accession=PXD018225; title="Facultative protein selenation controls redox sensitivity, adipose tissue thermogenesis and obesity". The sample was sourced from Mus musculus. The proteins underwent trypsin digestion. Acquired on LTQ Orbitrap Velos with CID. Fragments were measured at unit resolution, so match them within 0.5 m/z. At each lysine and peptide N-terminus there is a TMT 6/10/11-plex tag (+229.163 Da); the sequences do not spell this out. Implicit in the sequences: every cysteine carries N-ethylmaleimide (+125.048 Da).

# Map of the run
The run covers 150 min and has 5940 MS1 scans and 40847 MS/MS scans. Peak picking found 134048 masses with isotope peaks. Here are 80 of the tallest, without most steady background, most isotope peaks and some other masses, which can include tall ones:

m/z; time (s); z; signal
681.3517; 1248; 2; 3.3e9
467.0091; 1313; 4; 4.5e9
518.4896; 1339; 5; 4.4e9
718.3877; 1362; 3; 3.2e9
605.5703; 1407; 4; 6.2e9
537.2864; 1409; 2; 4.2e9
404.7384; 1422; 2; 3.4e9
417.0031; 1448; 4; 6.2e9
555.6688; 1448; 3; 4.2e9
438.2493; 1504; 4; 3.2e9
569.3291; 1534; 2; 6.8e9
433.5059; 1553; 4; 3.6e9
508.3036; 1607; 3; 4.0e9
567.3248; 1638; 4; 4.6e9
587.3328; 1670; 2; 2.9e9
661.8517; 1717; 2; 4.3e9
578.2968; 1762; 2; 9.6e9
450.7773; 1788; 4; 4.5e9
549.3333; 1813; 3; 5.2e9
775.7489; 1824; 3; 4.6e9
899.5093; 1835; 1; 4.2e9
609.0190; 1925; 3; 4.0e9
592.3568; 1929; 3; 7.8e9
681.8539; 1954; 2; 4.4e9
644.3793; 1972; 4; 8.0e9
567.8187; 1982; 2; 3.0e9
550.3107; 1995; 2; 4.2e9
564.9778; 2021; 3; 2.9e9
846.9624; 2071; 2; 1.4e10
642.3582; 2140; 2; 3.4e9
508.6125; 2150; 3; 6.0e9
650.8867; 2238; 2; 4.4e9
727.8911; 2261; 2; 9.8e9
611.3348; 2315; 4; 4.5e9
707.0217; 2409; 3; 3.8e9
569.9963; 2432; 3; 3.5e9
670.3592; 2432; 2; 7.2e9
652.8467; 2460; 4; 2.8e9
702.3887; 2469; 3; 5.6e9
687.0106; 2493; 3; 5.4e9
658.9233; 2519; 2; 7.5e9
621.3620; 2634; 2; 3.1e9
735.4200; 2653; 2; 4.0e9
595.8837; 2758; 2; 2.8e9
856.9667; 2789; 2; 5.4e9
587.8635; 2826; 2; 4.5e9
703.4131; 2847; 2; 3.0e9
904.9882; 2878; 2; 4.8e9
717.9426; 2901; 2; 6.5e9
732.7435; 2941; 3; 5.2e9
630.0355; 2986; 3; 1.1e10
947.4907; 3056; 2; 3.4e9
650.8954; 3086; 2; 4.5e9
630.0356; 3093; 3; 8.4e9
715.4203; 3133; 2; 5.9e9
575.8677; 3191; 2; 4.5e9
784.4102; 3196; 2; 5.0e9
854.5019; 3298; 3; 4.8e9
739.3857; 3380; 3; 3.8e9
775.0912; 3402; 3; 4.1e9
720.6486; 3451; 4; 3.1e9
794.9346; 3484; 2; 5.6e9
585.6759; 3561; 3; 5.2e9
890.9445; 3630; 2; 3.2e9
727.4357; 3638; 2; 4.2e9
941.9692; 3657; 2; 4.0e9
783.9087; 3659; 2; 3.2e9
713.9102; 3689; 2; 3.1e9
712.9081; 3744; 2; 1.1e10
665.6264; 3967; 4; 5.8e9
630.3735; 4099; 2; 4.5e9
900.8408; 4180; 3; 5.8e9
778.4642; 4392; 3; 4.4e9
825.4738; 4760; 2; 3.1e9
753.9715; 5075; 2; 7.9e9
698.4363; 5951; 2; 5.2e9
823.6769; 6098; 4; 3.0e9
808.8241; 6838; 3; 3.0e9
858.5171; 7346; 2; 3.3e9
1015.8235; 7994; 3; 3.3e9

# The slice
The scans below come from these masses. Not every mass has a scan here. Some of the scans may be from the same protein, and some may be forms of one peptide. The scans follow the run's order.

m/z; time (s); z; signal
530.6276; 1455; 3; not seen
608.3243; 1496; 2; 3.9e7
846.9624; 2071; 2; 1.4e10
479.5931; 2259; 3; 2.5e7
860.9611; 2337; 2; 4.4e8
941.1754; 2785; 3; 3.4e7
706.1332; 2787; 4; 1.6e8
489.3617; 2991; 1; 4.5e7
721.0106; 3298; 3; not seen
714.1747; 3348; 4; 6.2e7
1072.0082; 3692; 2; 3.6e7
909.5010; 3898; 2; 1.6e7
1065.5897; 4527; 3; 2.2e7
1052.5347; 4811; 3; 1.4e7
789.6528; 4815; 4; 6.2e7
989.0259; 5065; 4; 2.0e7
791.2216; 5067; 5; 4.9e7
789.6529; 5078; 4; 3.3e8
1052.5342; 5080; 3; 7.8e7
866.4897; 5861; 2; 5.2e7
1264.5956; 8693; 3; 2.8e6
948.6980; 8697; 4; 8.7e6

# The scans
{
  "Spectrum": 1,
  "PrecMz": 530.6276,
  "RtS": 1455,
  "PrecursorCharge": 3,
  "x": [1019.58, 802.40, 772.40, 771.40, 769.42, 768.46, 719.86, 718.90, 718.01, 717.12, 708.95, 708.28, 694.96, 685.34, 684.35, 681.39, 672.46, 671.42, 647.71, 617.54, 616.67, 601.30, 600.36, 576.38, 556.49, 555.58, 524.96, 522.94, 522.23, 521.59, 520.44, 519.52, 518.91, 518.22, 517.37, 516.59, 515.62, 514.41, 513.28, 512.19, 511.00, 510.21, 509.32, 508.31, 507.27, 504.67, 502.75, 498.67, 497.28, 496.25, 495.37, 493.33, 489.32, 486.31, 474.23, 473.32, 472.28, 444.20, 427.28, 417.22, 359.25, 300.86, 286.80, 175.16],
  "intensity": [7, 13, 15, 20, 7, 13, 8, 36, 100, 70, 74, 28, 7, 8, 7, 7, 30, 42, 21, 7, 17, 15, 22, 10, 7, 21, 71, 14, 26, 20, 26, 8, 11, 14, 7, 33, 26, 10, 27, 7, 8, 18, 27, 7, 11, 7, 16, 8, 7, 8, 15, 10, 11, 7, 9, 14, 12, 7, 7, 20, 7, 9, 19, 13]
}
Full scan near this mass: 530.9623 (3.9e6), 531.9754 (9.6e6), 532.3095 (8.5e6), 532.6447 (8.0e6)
ID: ELQAMSEQLRR (firm, 99%)
Protein: Ran-binding protein 9 (Ranbp9, P69566)
Fragment ions:
524.96	parent-H2O+++
671.42	b4
708.28	b10++
600.36	b3
286.80	y4++
616.67	y10++
175.16	y1
802.40	b5
472.28	b2
684.35	y5-NH3
359.25	b1
427.28	y3-NH3

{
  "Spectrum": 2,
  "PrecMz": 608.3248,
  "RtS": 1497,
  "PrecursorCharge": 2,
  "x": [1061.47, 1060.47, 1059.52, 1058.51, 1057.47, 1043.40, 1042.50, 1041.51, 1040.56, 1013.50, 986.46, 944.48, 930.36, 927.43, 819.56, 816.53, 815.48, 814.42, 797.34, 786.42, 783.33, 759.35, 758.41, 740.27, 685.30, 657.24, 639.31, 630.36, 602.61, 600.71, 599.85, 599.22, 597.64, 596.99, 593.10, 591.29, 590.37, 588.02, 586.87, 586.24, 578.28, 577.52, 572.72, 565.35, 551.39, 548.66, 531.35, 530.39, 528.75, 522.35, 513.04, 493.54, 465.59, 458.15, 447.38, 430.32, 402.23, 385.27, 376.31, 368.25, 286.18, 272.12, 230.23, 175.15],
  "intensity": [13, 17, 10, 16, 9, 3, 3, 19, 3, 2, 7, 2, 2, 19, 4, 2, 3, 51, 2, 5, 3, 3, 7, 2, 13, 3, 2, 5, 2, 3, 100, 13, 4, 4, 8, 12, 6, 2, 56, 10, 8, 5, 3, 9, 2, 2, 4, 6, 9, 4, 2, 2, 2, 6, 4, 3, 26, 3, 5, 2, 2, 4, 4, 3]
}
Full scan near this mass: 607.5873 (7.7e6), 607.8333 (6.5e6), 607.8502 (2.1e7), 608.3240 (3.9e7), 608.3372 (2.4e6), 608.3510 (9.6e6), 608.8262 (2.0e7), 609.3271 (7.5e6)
ID: CQVELNR (firm, 99%)
Protein: Large ribosomal subunit protein bL20m (Mrpl20, Q9CQL4)
Fragment ions:
814.42	b4
402.23	y3
927.43	b5
1041.51	b6
599.22	parent-H2O++
685.30	b3
586.24	b2
758.41	y6
458.15	b1
786.42	a4
630.36	y5
272.12	y2-NH3
385.27	y3-NH3
1042.50	b6 isotope
430.32	a1
759.35	y6 isotope
657.24	a3
175.15	y1
815.48	b4 isotope
797.34	b4-NH3
1013.50	a6

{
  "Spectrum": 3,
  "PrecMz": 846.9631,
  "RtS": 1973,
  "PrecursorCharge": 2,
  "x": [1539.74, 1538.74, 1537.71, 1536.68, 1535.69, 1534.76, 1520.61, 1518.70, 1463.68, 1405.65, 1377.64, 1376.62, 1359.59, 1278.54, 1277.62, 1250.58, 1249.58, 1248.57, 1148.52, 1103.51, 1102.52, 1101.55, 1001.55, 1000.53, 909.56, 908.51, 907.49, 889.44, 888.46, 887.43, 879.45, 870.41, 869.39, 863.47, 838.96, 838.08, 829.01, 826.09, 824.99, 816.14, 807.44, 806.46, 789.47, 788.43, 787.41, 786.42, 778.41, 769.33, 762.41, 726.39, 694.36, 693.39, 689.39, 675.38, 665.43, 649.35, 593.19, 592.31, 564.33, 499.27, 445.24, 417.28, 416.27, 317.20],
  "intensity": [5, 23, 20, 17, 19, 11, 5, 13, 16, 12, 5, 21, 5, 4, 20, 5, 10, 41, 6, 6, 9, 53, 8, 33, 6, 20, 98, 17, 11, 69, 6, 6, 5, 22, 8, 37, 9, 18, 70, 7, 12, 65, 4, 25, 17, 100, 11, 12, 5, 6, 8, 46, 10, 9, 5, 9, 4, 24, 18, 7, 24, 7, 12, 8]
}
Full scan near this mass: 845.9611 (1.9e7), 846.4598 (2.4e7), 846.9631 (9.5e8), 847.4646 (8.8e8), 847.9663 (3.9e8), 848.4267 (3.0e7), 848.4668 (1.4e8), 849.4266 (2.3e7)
ID: SQFTITPGSEQIR (firm, 99%)
Protein: Aconitate hydratase, mitochondrial (Aco2, Q99KI0)
Fragment ions:
786.42	y7
907.49	b6
887.43	y8
806.46	b5
1101.55	y10
693.39	b4
1248.57	y11
838.08	parent-H2O++
1000.53	y9
788.43	b5-H2O
445.24	b2
592.31	b3
1376.62	y12
908.51	b6 isotope
1277.62	b10
564.33	a3
889.44	b6-H2O
787.41	y7 isotope
1518.70	b12
769.33	y7-NH3
416.27	y3
1405.65	b11
807.44	b5 isotope
888.46	y8 isotope
778.41	a5
689.39	y6
1249.58	y11 isotope
675.38	b4-H2O
1102.52	y10 isotope
317.20	b1
1001.55	y9 isotope
694.36	b4 isotope
870.41	y8-NH3
879.45	a6
1148.52	b9
1359.59	y12-NH3
869.39	y8-H2O
665.43	a4
1377.64	y12 isotope
593.19	b3 isotope
1278.54	b10 isotope

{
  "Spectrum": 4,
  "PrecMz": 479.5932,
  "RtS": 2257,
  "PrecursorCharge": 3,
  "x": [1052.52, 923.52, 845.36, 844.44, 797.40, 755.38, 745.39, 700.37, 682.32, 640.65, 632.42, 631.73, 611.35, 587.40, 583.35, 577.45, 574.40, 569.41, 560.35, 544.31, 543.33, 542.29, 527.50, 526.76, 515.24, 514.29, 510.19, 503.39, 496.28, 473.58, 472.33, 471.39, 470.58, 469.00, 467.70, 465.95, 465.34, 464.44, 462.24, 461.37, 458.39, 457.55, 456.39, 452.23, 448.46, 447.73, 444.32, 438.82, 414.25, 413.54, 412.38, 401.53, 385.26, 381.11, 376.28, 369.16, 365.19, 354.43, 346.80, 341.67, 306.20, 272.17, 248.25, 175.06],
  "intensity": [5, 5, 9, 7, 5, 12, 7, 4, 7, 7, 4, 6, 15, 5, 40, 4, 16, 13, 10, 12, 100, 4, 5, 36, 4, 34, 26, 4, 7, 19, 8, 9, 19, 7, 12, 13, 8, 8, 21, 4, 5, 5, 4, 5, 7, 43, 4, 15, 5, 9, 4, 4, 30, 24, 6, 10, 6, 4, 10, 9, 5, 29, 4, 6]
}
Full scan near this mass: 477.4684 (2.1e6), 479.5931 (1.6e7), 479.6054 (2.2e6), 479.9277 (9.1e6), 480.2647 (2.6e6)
ID: LEAPDAD(-h2o)ELPR (good, 85%)
Protein: Aconitate hydratase, mitochondrial (Aco2, Q99KI0)
Fragment ions:
543.33	b3
447.73	y8++
583.35	b9++
526.76	b8++
514.29	y4
385.26	y3
272.17	y2
462.24	b7++
473.58	parent-H2O+++
574.40	b9-H2O++
611.35	y5
438.82	y8-H2O++
755.38	b5
544.31	b3 isotope
369.16	b5-H2O++
341.67	y6++
413.54	b6++
682.32	y6
496.28	y4-H2O
175.06	y1
1052.52	b8
797.40	y7
923.52	b7
306.20	y5++
444.32	a2

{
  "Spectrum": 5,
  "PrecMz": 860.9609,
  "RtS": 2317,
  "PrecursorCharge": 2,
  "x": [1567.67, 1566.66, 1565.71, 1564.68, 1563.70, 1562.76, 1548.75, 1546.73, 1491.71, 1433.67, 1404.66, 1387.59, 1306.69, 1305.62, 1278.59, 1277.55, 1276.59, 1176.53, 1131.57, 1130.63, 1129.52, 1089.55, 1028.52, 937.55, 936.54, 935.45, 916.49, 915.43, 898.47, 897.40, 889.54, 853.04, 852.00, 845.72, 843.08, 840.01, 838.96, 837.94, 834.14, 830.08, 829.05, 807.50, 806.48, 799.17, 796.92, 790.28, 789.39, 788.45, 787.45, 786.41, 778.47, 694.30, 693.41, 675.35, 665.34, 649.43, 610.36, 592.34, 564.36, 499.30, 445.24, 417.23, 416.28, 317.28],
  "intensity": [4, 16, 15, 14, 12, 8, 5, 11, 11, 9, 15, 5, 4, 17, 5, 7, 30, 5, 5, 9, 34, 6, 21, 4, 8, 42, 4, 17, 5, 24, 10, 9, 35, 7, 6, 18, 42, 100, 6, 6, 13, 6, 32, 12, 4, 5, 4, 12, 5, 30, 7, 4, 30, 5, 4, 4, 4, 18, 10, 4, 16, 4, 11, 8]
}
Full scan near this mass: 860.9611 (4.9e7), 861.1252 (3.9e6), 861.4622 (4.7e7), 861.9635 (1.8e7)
Compared with scan 3, the neutral mass is about 28.00 Da heavier. Recurring here: scan 3's b1, b2, b3, b4, b5, y3 and y7. Moved by the same mass: scan 3's b6 to 935.45, b9 to 1176.53, b10 to 1305.62, b11 to 1433.67, b12 to 1546.73.
ID: SQFTIT(fo)PGSEQIR (good, 90%)
Protein: Aconitate hydratase, mitochondrial (Aco2, Q99KI0)
Fragment ions:
935.45	b6
852.00	parent-H2O++
1129.52	y10
806.48	b5
1276.59	y11
786.41	y7
693.41	b4
897.40	y8-H2O
1028.52	y9
592.34	b3
915.43	y8
1305.62	b10
445.24	b2
1404.66	y12
788.45	b5-H2O
416.28	y3
1546.73	b12
564.36	a3
1130.63	y10 isotope
1433.67	b11
317.28	b1
936.54	b6 isotope
778.47	a5
1277.55	y11 isotope
807.50	b5 isotope
1089.55	b8
1176.53	b9
1387.59	y12-NH3
787.45	y7 isotope
675.35	b4-H2O
694.30	b4 isotope
916.49	y8 isotope
665.34	a4
1306.69	b10 isotope

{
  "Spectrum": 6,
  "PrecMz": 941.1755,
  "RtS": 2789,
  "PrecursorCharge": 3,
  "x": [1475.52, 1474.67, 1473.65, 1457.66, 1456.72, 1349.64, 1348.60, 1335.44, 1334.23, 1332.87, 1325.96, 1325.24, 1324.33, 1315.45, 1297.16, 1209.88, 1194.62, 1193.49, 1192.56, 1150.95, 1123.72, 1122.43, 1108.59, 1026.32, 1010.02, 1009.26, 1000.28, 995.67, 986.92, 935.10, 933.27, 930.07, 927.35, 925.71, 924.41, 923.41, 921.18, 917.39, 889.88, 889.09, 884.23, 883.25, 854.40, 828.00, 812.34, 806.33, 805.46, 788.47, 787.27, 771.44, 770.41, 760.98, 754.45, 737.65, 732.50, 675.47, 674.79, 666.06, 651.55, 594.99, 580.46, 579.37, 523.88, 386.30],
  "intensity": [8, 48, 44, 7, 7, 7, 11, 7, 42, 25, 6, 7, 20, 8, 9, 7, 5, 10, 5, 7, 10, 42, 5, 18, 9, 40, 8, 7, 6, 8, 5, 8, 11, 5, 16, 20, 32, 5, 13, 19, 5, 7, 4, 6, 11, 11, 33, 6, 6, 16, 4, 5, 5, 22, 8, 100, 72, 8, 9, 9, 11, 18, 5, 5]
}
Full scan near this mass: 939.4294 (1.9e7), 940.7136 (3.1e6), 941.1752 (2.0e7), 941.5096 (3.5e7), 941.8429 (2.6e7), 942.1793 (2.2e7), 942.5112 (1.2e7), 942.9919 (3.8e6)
ID: RQQEGFAAALGDGKEPEGIFSR (firm, 99%)
Protein: Large ribosomal subunit protein bL20m (Mrpl20, Q9CQL4)
Fragment ions:
674.79	y10++
1474.67	b12 isotope
1473.65	b12
1122.43	b17++
1009.26	b15++
805.46	y7
737.65	b12++
1324.33	b21++
579.37	y5
1026.32	y18++
771.44	b4
806.33	y7 isotope
594.99	b9++
651.55	b10++
1315.45	b21-H2O++
732.50	y11++
1456.72	b12-NH3
1457.66	b12-NH3 isotope
754.45	b4-NH3
760.98	y12++
917.39	y8-NH3
523.88	b7++
386.30	b1

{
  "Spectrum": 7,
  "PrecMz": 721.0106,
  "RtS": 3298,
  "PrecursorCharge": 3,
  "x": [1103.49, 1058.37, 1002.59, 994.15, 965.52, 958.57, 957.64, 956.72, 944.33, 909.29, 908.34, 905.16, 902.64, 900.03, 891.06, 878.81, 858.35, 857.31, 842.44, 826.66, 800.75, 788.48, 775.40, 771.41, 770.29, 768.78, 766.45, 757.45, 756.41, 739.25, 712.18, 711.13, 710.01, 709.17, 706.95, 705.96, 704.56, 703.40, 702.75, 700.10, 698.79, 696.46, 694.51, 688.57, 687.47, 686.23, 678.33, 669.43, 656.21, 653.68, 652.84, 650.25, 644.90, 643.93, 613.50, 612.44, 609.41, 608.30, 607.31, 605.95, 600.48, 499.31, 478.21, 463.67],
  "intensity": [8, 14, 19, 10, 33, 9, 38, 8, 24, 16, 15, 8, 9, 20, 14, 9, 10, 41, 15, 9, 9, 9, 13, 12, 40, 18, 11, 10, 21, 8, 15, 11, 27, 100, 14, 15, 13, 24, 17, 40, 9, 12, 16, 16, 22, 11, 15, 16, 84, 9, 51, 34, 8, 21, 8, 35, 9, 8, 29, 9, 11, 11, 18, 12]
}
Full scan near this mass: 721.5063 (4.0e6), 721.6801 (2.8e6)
ID: VGLIGSCTNSSYEDM(ox)GR with an M+2 precursor (speculative, 35%)
Protein: Aconitate hydratase, mitochondrial (Aco2, Q99KI0), if the peptide is right
Fragment ions:
612.44	b4
687.47	b11++
756.41	b6
643.93	b10++
768.78	b12++
669.43	b5
891.06	b14++
600.48	b9++
499.31	b3
757.45	b6 isotope
613.50	b4 isotope

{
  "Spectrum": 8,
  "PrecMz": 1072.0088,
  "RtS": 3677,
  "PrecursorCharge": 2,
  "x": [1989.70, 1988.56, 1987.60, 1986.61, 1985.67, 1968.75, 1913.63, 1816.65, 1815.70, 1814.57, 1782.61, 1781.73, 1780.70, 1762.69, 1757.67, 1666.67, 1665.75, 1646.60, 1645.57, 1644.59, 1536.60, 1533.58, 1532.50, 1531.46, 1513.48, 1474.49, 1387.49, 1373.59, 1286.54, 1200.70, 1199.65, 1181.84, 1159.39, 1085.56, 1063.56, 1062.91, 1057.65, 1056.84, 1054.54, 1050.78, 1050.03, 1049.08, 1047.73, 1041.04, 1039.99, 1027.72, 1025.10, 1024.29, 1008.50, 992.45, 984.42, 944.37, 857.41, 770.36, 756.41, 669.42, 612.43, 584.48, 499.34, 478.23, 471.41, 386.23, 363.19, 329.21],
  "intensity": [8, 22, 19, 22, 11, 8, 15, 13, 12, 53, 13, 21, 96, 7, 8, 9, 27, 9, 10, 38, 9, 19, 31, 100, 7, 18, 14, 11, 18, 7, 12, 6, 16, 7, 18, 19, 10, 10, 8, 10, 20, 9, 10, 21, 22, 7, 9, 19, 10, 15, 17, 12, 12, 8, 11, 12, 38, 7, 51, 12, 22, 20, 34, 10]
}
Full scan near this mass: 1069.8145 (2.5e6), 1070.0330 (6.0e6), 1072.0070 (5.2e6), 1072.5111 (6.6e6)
ID: VGLIGSCTNSSYEDMGR (firm, 99%)
Protein: Aconitate hydratase, mitochondrial (Aco2, Q99KI0)
Fragment ions:
1531.46	y13
1780.70	b14
1814.57	y16
499.34	b3
1644.59	y14
612.43	b4
363.19	y3
1532.50	y13 isotope
1665.75	b13
471.41	a3
1781.73	b14 isotope
386.23	b2
1062.91	parent-H2O++
1474.49	y12
1286.54	b10
984.42	b7
1159.39	y10
1387.49	y11
1199.65	b9
478.23	y4
1815.70	y16 isotope
857.41	y7
669.42	b5
944.37	y8
756.41	b6
1373.59	b11
329.21	b1
1645.57	y14 isotope
1666.67	b13 isotope
1536.60	b12
1757.67	y15
770.36	y6
1968.75	b16
1200.70	b9 isotope
584.48	a4
1085.56	b8
1513.48	y13-H2O
1762.69	b14-H2O

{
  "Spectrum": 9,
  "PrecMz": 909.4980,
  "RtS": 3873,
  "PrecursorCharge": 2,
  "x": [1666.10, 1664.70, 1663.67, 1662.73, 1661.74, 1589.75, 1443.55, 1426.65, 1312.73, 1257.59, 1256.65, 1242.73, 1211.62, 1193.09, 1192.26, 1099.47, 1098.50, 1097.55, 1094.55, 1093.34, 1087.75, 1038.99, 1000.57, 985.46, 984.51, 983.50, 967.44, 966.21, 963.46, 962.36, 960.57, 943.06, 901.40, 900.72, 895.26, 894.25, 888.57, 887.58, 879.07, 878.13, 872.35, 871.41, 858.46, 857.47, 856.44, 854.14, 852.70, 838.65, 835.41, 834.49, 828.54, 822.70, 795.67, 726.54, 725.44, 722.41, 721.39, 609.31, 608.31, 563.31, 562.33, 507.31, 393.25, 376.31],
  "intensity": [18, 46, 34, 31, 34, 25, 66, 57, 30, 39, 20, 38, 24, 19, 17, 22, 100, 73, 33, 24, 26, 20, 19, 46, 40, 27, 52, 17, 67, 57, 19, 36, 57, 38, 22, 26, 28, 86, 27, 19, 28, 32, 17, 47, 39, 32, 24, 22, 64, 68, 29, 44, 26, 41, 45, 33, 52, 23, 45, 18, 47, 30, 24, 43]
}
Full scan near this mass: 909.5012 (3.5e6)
ID: YNTILQMYGEK (firm, 99%)
Protein: TATA element modulatory factor (Tmf1, B9EKI3)
Fragment ions:
1097.55	y7
834.49	b5
721.39	b4
562.33	y3
608.31	b3
725.44	y4
376.31	y1
984.51	y6
856.44	y5
900.72	parent-H2O++
507.31	b2
393.25	b1
609.31	b3 isotope
1256.65	b8
563.31	y3 isotope

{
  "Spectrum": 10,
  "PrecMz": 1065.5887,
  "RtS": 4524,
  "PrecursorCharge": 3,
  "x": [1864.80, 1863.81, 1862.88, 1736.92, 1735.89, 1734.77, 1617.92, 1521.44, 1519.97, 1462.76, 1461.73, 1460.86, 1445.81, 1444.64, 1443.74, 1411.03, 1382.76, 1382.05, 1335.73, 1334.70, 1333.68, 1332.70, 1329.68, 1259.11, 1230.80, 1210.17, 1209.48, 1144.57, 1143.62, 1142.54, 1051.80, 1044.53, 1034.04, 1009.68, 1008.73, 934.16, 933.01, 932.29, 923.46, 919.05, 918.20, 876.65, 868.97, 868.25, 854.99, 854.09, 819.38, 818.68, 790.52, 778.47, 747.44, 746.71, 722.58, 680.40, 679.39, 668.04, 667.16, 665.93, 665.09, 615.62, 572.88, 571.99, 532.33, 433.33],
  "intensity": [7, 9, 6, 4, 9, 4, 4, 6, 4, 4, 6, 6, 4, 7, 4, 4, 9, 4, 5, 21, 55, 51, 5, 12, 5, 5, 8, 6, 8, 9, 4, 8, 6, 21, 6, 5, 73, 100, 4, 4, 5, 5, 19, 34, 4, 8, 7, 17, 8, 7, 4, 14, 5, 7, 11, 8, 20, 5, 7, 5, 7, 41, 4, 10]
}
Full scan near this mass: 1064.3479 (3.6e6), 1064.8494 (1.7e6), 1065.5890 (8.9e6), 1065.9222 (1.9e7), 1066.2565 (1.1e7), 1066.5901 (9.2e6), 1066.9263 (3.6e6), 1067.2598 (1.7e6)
ID: no reliable match

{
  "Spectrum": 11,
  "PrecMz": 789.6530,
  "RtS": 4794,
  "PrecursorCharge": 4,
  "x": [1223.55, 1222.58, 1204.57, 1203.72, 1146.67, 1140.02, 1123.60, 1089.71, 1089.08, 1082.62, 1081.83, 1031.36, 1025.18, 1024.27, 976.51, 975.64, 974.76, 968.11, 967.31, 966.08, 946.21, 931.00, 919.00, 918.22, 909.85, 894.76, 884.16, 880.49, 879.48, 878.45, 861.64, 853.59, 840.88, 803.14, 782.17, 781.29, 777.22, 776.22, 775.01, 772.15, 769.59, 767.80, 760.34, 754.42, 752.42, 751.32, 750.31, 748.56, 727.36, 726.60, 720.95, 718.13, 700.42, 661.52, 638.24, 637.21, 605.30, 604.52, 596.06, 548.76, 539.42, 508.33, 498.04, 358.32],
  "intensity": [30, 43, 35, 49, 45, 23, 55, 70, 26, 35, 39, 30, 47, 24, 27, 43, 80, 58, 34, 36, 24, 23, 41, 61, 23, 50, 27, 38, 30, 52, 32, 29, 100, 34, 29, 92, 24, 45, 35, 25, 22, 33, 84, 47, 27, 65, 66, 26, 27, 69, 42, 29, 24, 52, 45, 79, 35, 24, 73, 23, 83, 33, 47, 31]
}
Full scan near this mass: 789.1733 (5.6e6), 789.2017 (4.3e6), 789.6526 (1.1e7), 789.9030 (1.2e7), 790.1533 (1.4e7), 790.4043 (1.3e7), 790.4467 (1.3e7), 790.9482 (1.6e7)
ID: HPN(deam)GTQETILLNHTFNETQIEWFR (good, 90%) or HPNGTQ(deam)ETILLNHTFNETQIEWFR (speculative, 5%)
Protein: Aconitate hydratase, mitochondrial (Aco2, Q99KI0)
Fragment ions, assuming the first:
974.76	y15++
637.21	y4
726.60	b17+++
750.31	y5
918.22	y14++
661.52	b10++
878.45	y6
1203.72	b19++
1222.58	y9
1081.83	y17++
775.01	b12++
508.33	y3
861.64	y13++
1031.36	y16++
1223.55	y9 isotope
879.48	y6 isotope
718.13	b11++
1089.08	b17++
1024.27	b16++
1140.02	b18++

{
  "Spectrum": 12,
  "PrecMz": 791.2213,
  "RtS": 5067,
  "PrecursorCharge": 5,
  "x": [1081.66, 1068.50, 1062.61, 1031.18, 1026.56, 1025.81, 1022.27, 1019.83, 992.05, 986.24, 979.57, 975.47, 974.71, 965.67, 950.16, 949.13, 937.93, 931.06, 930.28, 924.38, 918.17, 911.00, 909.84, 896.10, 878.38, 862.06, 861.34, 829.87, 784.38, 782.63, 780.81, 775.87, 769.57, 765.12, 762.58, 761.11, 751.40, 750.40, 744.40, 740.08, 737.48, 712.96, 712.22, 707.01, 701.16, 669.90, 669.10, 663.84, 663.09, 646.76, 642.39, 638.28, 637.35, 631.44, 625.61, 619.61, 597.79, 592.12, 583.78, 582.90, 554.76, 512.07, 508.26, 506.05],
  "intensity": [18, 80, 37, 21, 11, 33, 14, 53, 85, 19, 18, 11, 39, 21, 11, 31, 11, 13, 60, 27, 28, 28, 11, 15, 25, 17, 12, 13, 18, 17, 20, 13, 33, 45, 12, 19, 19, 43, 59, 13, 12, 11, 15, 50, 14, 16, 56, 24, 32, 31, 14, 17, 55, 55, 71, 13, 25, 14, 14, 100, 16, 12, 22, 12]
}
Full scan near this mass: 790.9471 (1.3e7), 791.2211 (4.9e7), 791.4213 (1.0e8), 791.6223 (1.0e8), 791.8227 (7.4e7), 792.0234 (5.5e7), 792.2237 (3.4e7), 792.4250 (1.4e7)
Compared with scan 11, the neutral mass is about 796.49 Da heavier. Shared peaks include scan 11's y3, y4, y5, y6, y14++, y15++, y16++ and y17++. Moved by the same mass, divided by the ion's charge: scan 11's b17+++ to 992.05 (b21+++ here).
ID: CVIKHPNGTQETILLNHTFNETQIEWFR (firm, 99%)
Protein: Aconitate hydratase, mitochondrial (Aco2, Q99KI0)
Fragment ions:
582.90	b5++
992.05	b21+++
1068.50	b23+++
930.28	y23+++
631.44	b6++
637.35	y4
707.01	b14+++
750.40	y5
974.71	y15++
1025.81	b22+++
949.13	b20+++
918.17	y14++
878.38	y6
508.26	y3
1031.18	y16++
751.40	y5 isotope
979.57	y7
1081.66	y17++
638.28	y4 isotope
896.10	b11++
642.39	a3

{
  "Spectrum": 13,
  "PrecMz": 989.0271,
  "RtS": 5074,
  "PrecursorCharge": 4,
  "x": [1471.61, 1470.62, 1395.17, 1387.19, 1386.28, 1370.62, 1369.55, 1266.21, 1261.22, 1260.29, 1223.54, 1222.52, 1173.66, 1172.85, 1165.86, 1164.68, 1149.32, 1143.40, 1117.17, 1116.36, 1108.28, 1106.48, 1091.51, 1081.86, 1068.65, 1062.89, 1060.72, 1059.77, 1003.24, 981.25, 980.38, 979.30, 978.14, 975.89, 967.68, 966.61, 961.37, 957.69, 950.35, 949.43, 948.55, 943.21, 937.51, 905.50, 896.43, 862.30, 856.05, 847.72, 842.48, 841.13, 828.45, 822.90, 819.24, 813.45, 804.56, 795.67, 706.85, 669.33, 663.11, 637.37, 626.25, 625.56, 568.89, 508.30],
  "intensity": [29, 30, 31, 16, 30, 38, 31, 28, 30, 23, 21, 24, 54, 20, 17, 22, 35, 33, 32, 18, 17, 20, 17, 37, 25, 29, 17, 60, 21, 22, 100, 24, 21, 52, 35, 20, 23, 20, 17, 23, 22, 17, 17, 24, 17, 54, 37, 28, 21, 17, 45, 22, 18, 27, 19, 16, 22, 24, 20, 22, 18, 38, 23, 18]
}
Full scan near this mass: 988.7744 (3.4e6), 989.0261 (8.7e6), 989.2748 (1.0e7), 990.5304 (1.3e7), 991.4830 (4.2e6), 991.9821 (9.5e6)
ID: CVIKHPNGTQETILLNHTFNETQIEWFR with an M+1 precursor (tentative, 55%) or CVIKHPN(deam)GTQETILLNHTFNETQIEWFR (speculative, 25%) or CVIKHPNGTQETILLN(deam)HTFNETQIEWFR (speculative, 10%) or CVIKHPNGTQETILLNHTFN(deam)ETQIEWFR (speculative, 5%)
Protein: Aconitate hydratase, mitochondrial (Aco2, Q99KI0)
Fragment ions, assuming the first:
1059.77	b14++
975.89	y24+++
828.45	b17+++
1081.86	y17++
1149.32	b25+++
1369.55	y10
1395.17	y23++
1470.62	y11
1471.61	y11 isotope
1222.52	y9
979.30	y7
637.37	y4
1164.68	b5
1223.54	y9 isotope
1003.24	b13++
804.56	y12++
508.30	y3
1116.36	b15++
1165.86	b5 isotope
1091.51	y8-NH3

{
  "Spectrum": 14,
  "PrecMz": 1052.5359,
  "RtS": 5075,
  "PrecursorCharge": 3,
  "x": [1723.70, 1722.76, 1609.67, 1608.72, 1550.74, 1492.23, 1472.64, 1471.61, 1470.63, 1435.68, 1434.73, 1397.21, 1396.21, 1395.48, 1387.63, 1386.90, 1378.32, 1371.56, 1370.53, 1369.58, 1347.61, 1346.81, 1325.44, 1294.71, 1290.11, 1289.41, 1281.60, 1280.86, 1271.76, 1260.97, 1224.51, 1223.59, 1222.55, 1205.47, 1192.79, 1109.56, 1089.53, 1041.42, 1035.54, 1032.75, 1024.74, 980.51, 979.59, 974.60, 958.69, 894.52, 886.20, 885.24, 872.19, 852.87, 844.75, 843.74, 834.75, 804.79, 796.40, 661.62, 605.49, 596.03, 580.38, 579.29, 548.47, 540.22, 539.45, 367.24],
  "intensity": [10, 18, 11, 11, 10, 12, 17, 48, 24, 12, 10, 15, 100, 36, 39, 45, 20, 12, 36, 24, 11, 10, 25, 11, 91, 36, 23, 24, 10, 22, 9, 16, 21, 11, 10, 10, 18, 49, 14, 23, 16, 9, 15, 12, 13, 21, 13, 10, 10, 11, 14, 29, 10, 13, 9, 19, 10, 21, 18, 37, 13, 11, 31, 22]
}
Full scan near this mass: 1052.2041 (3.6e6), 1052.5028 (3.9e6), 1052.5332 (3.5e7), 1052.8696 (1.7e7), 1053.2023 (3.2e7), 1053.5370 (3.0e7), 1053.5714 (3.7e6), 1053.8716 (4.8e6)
The same neutral mass as scan 11, at another charge, but 5 min later. Recurring here: scan 11's b10++, b16++, b17++, y9 and y15++.
ID: HPN(deam)GTQETILLNHTFNETQIEWFR (good, 95%)
Protein: Aconitate hydratase, mitochondrial (Aco2, Q99KI0)
Fragment ions:
579.29	b3
1395.48	y23++
1289.41	y21++
843.74	b13++
1470.63	y11
1369.58	y10
1260.97	y20++
367.24	b1
1222.55	y9
661.62	b10++
1089.53	b17++
580.38	b3 isotope
1024.74	b16++
1223.59	y9 isotope
979.59	y7
804.79	y12++
548.47	b8++
958.69	b15-H2O++
974.60	y15++
1346.81	y22++
1434.73	b11
980.51	y7 isotope

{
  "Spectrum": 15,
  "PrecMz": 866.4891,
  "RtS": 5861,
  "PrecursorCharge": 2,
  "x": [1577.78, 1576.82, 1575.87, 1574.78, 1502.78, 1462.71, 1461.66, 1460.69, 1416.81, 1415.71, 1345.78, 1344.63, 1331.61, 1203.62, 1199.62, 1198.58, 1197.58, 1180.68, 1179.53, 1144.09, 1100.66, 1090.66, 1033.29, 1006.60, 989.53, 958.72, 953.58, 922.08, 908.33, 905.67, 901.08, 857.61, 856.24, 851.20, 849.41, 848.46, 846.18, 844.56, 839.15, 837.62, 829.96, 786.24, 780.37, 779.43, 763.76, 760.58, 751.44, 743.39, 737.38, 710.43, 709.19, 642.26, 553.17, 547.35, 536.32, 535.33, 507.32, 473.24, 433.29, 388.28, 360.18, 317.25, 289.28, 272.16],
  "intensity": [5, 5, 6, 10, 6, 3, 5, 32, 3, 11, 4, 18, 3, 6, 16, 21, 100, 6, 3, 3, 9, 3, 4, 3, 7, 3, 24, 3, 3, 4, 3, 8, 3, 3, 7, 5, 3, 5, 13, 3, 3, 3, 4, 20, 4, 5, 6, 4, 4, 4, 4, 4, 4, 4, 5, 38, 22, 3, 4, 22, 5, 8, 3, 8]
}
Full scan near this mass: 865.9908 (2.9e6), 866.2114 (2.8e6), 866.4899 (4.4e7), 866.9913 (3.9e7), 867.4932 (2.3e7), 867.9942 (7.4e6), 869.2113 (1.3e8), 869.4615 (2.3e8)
ID: SAFPFPITLQEPR (firm, 99%)
Protein: Vinexin (Sorbs3, Q9R1Z8)
Fragment ions:
1197.58	y10
535.33	b3
1460.69	b11
953.58	y8
388.28	b2
507.32	a3
1198.58	y10 isotope
779.43	b5
1344.63	y11
1415.71	y12
1100.66	y9
272.16	y2
317.25	b1
857.61	parent-H2O++
989.53	b7
1203.62	b9
1180.68	y10-NH3
751.44	a5
848.46	a6
536.32	b3 isotope
1461.66	b11 isotope
360.18	a2
642.26	y5
780.37	b5 isotope
743.39	y6
1345.78	y11 isotope
1331.61	b10
289.28	a1
1179.53	y10-H2O
1090.66	b8
1416.81	y12 isotope

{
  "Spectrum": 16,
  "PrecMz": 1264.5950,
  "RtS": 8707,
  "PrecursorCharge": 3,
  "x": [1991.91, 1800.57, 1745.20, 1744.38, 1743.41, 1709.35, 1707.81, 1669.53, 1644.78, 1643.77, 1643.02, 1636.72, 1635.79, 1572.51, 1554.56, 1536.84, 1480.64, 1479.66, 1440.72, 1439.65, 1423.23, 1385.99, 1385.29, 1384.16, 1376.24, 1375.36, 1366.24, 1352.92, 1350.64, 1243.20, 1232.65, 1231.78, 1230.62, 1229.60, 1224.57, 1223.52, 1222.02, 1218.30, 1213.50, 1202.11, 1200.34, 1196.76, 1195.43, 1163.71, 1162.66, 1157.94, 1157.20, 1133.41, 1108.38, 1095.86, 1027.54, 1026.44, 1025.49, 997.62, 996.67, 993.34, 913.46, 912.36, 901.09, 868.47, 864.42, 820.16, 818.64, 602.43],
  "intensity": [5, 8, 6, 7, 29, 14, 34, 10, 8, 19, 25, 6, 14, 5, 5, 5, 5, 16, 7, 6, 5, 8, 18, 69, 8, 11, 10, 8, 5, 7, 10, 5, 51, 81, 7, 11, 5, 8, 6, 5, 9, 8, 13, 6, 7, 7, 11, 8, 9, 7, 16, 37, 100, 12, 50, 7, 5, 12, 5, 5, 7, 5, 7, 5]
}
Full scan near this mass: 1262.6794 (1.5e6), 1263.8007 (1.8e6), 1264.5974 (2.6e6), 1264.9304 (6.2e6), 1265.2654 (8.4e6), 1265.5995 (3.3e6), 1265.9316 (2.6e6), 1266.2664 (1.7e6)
ID: MLQFYIPEVEGVEQVMDDDESDEKEANSS (firm, 99%)
Protein: NFU1 iron-sulfur cluster scaffold homolog, mitochondrial (Nfu1, Q9QZ23)
Fragment ions:
1025.49	b6
1384.16	y23++
996.67	b15++
1026.44	b6 isotope
1707.81	b25++
1743.41	b26++
1643.02	b24++
1479.66	b10
1635.79	b12
1195.43	y9
912.36	b5
1223.52	a8
1157.20	y19++
1669.53	y13
1108.38	y8
1800.57	y14
864.42	y6
1440.72	y24++
993.34	y7
1636.72	b12 isotope
1439.65	y11
1350.64	b9
1554.56	y12
1480.64	b10 isotope
1991.91	b15
913.46	b5 isotope

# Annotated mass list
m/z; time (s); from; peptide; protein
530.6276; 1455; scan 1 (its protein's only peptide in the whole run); ELQAMSEQLRR; Ranbp9 (rests on one peptide)
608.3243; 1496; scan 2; CQVELNR; Mrpl20
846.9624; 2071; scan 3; SQFTITPGSEQIR; Aco2
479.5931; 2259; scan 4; LEAPDAD(-h2o)ELPR; Aco2
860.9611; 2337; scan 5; SQFTIT(fo)PGSEQIR; Aco2
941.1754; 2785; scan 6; RQQEGFAAALGDGKEPEGIFSR; Mrpl20
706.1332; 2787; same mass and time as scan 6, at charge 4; RQQEGFAAALGDGKEPEGIFSR; Mrpl20
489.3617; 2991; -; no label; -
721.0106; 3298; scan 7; VGLIGSCTNSSYEDM(ox)GR with an M+2 precursor (only a guess); Aco2, if the peptide is right
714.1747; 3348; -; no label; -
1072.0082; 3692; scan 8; VGLIGSCTNSSYEDMGR; Aco2
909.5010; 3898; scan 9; YNTILQMYGEK; Tmf1
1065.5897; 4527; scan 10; no label; -
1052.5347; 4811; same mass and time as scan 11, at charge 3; HPN(deam)GTQETILLNHTFNETQIEWFR (site uncertain); Aco2
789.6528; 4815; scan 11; HPN(deam)GTQETILLNHTFNETQIEWFR (site uncertain); Aco2
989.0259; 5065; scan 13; CVIKHPNGTQETILLNHTFNETQIEWFR with an M+1 precursor (uncertain); Aco2
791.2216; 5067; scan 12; CVIKHPNGTQETILLNHTFNETQIEWFR; Aco2
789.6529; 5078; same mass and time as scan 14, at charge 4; HPN(deam)GTQETILLNHTFNETQIEWFR; Aco2
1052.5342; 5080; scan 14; HPN(deam)GTQETILLNHTFNETQIEWFR; Aco2
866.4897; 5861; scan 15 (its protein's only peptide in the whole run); SAFPFPITLQEPR; Sorbs3 (rests on one peptide)
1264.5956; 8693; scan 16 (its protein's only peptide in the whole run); MLQFYIPEVEGVEQVMDDDESDEKEANSS; Nfu1 (rests on one peptide)
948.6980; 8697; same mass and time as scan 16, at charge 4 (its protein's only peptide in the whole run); MLQFYIPEVEGVEQVMDDDESDEKEANSS; Nfu1 (rests on one peptide)

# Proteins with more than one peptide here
- Scans 2 and 6: 2 peptides of Large ribosomal subunit protein bL20m (Mrpl20, Q9CQL4). These scans cover residues 93-99 and 123-144 of its 149 residues.
- Scans 3, 4, 5, 8, 11, 12, 13 and 14: 5 peptides of Aconitate hydratase, mitochondrial (Aco2, Q99KI0). These scans cover residues 379-395, 412-424, 524-534 and 740-767 of its 780 residues. Scan 7 may belong here too.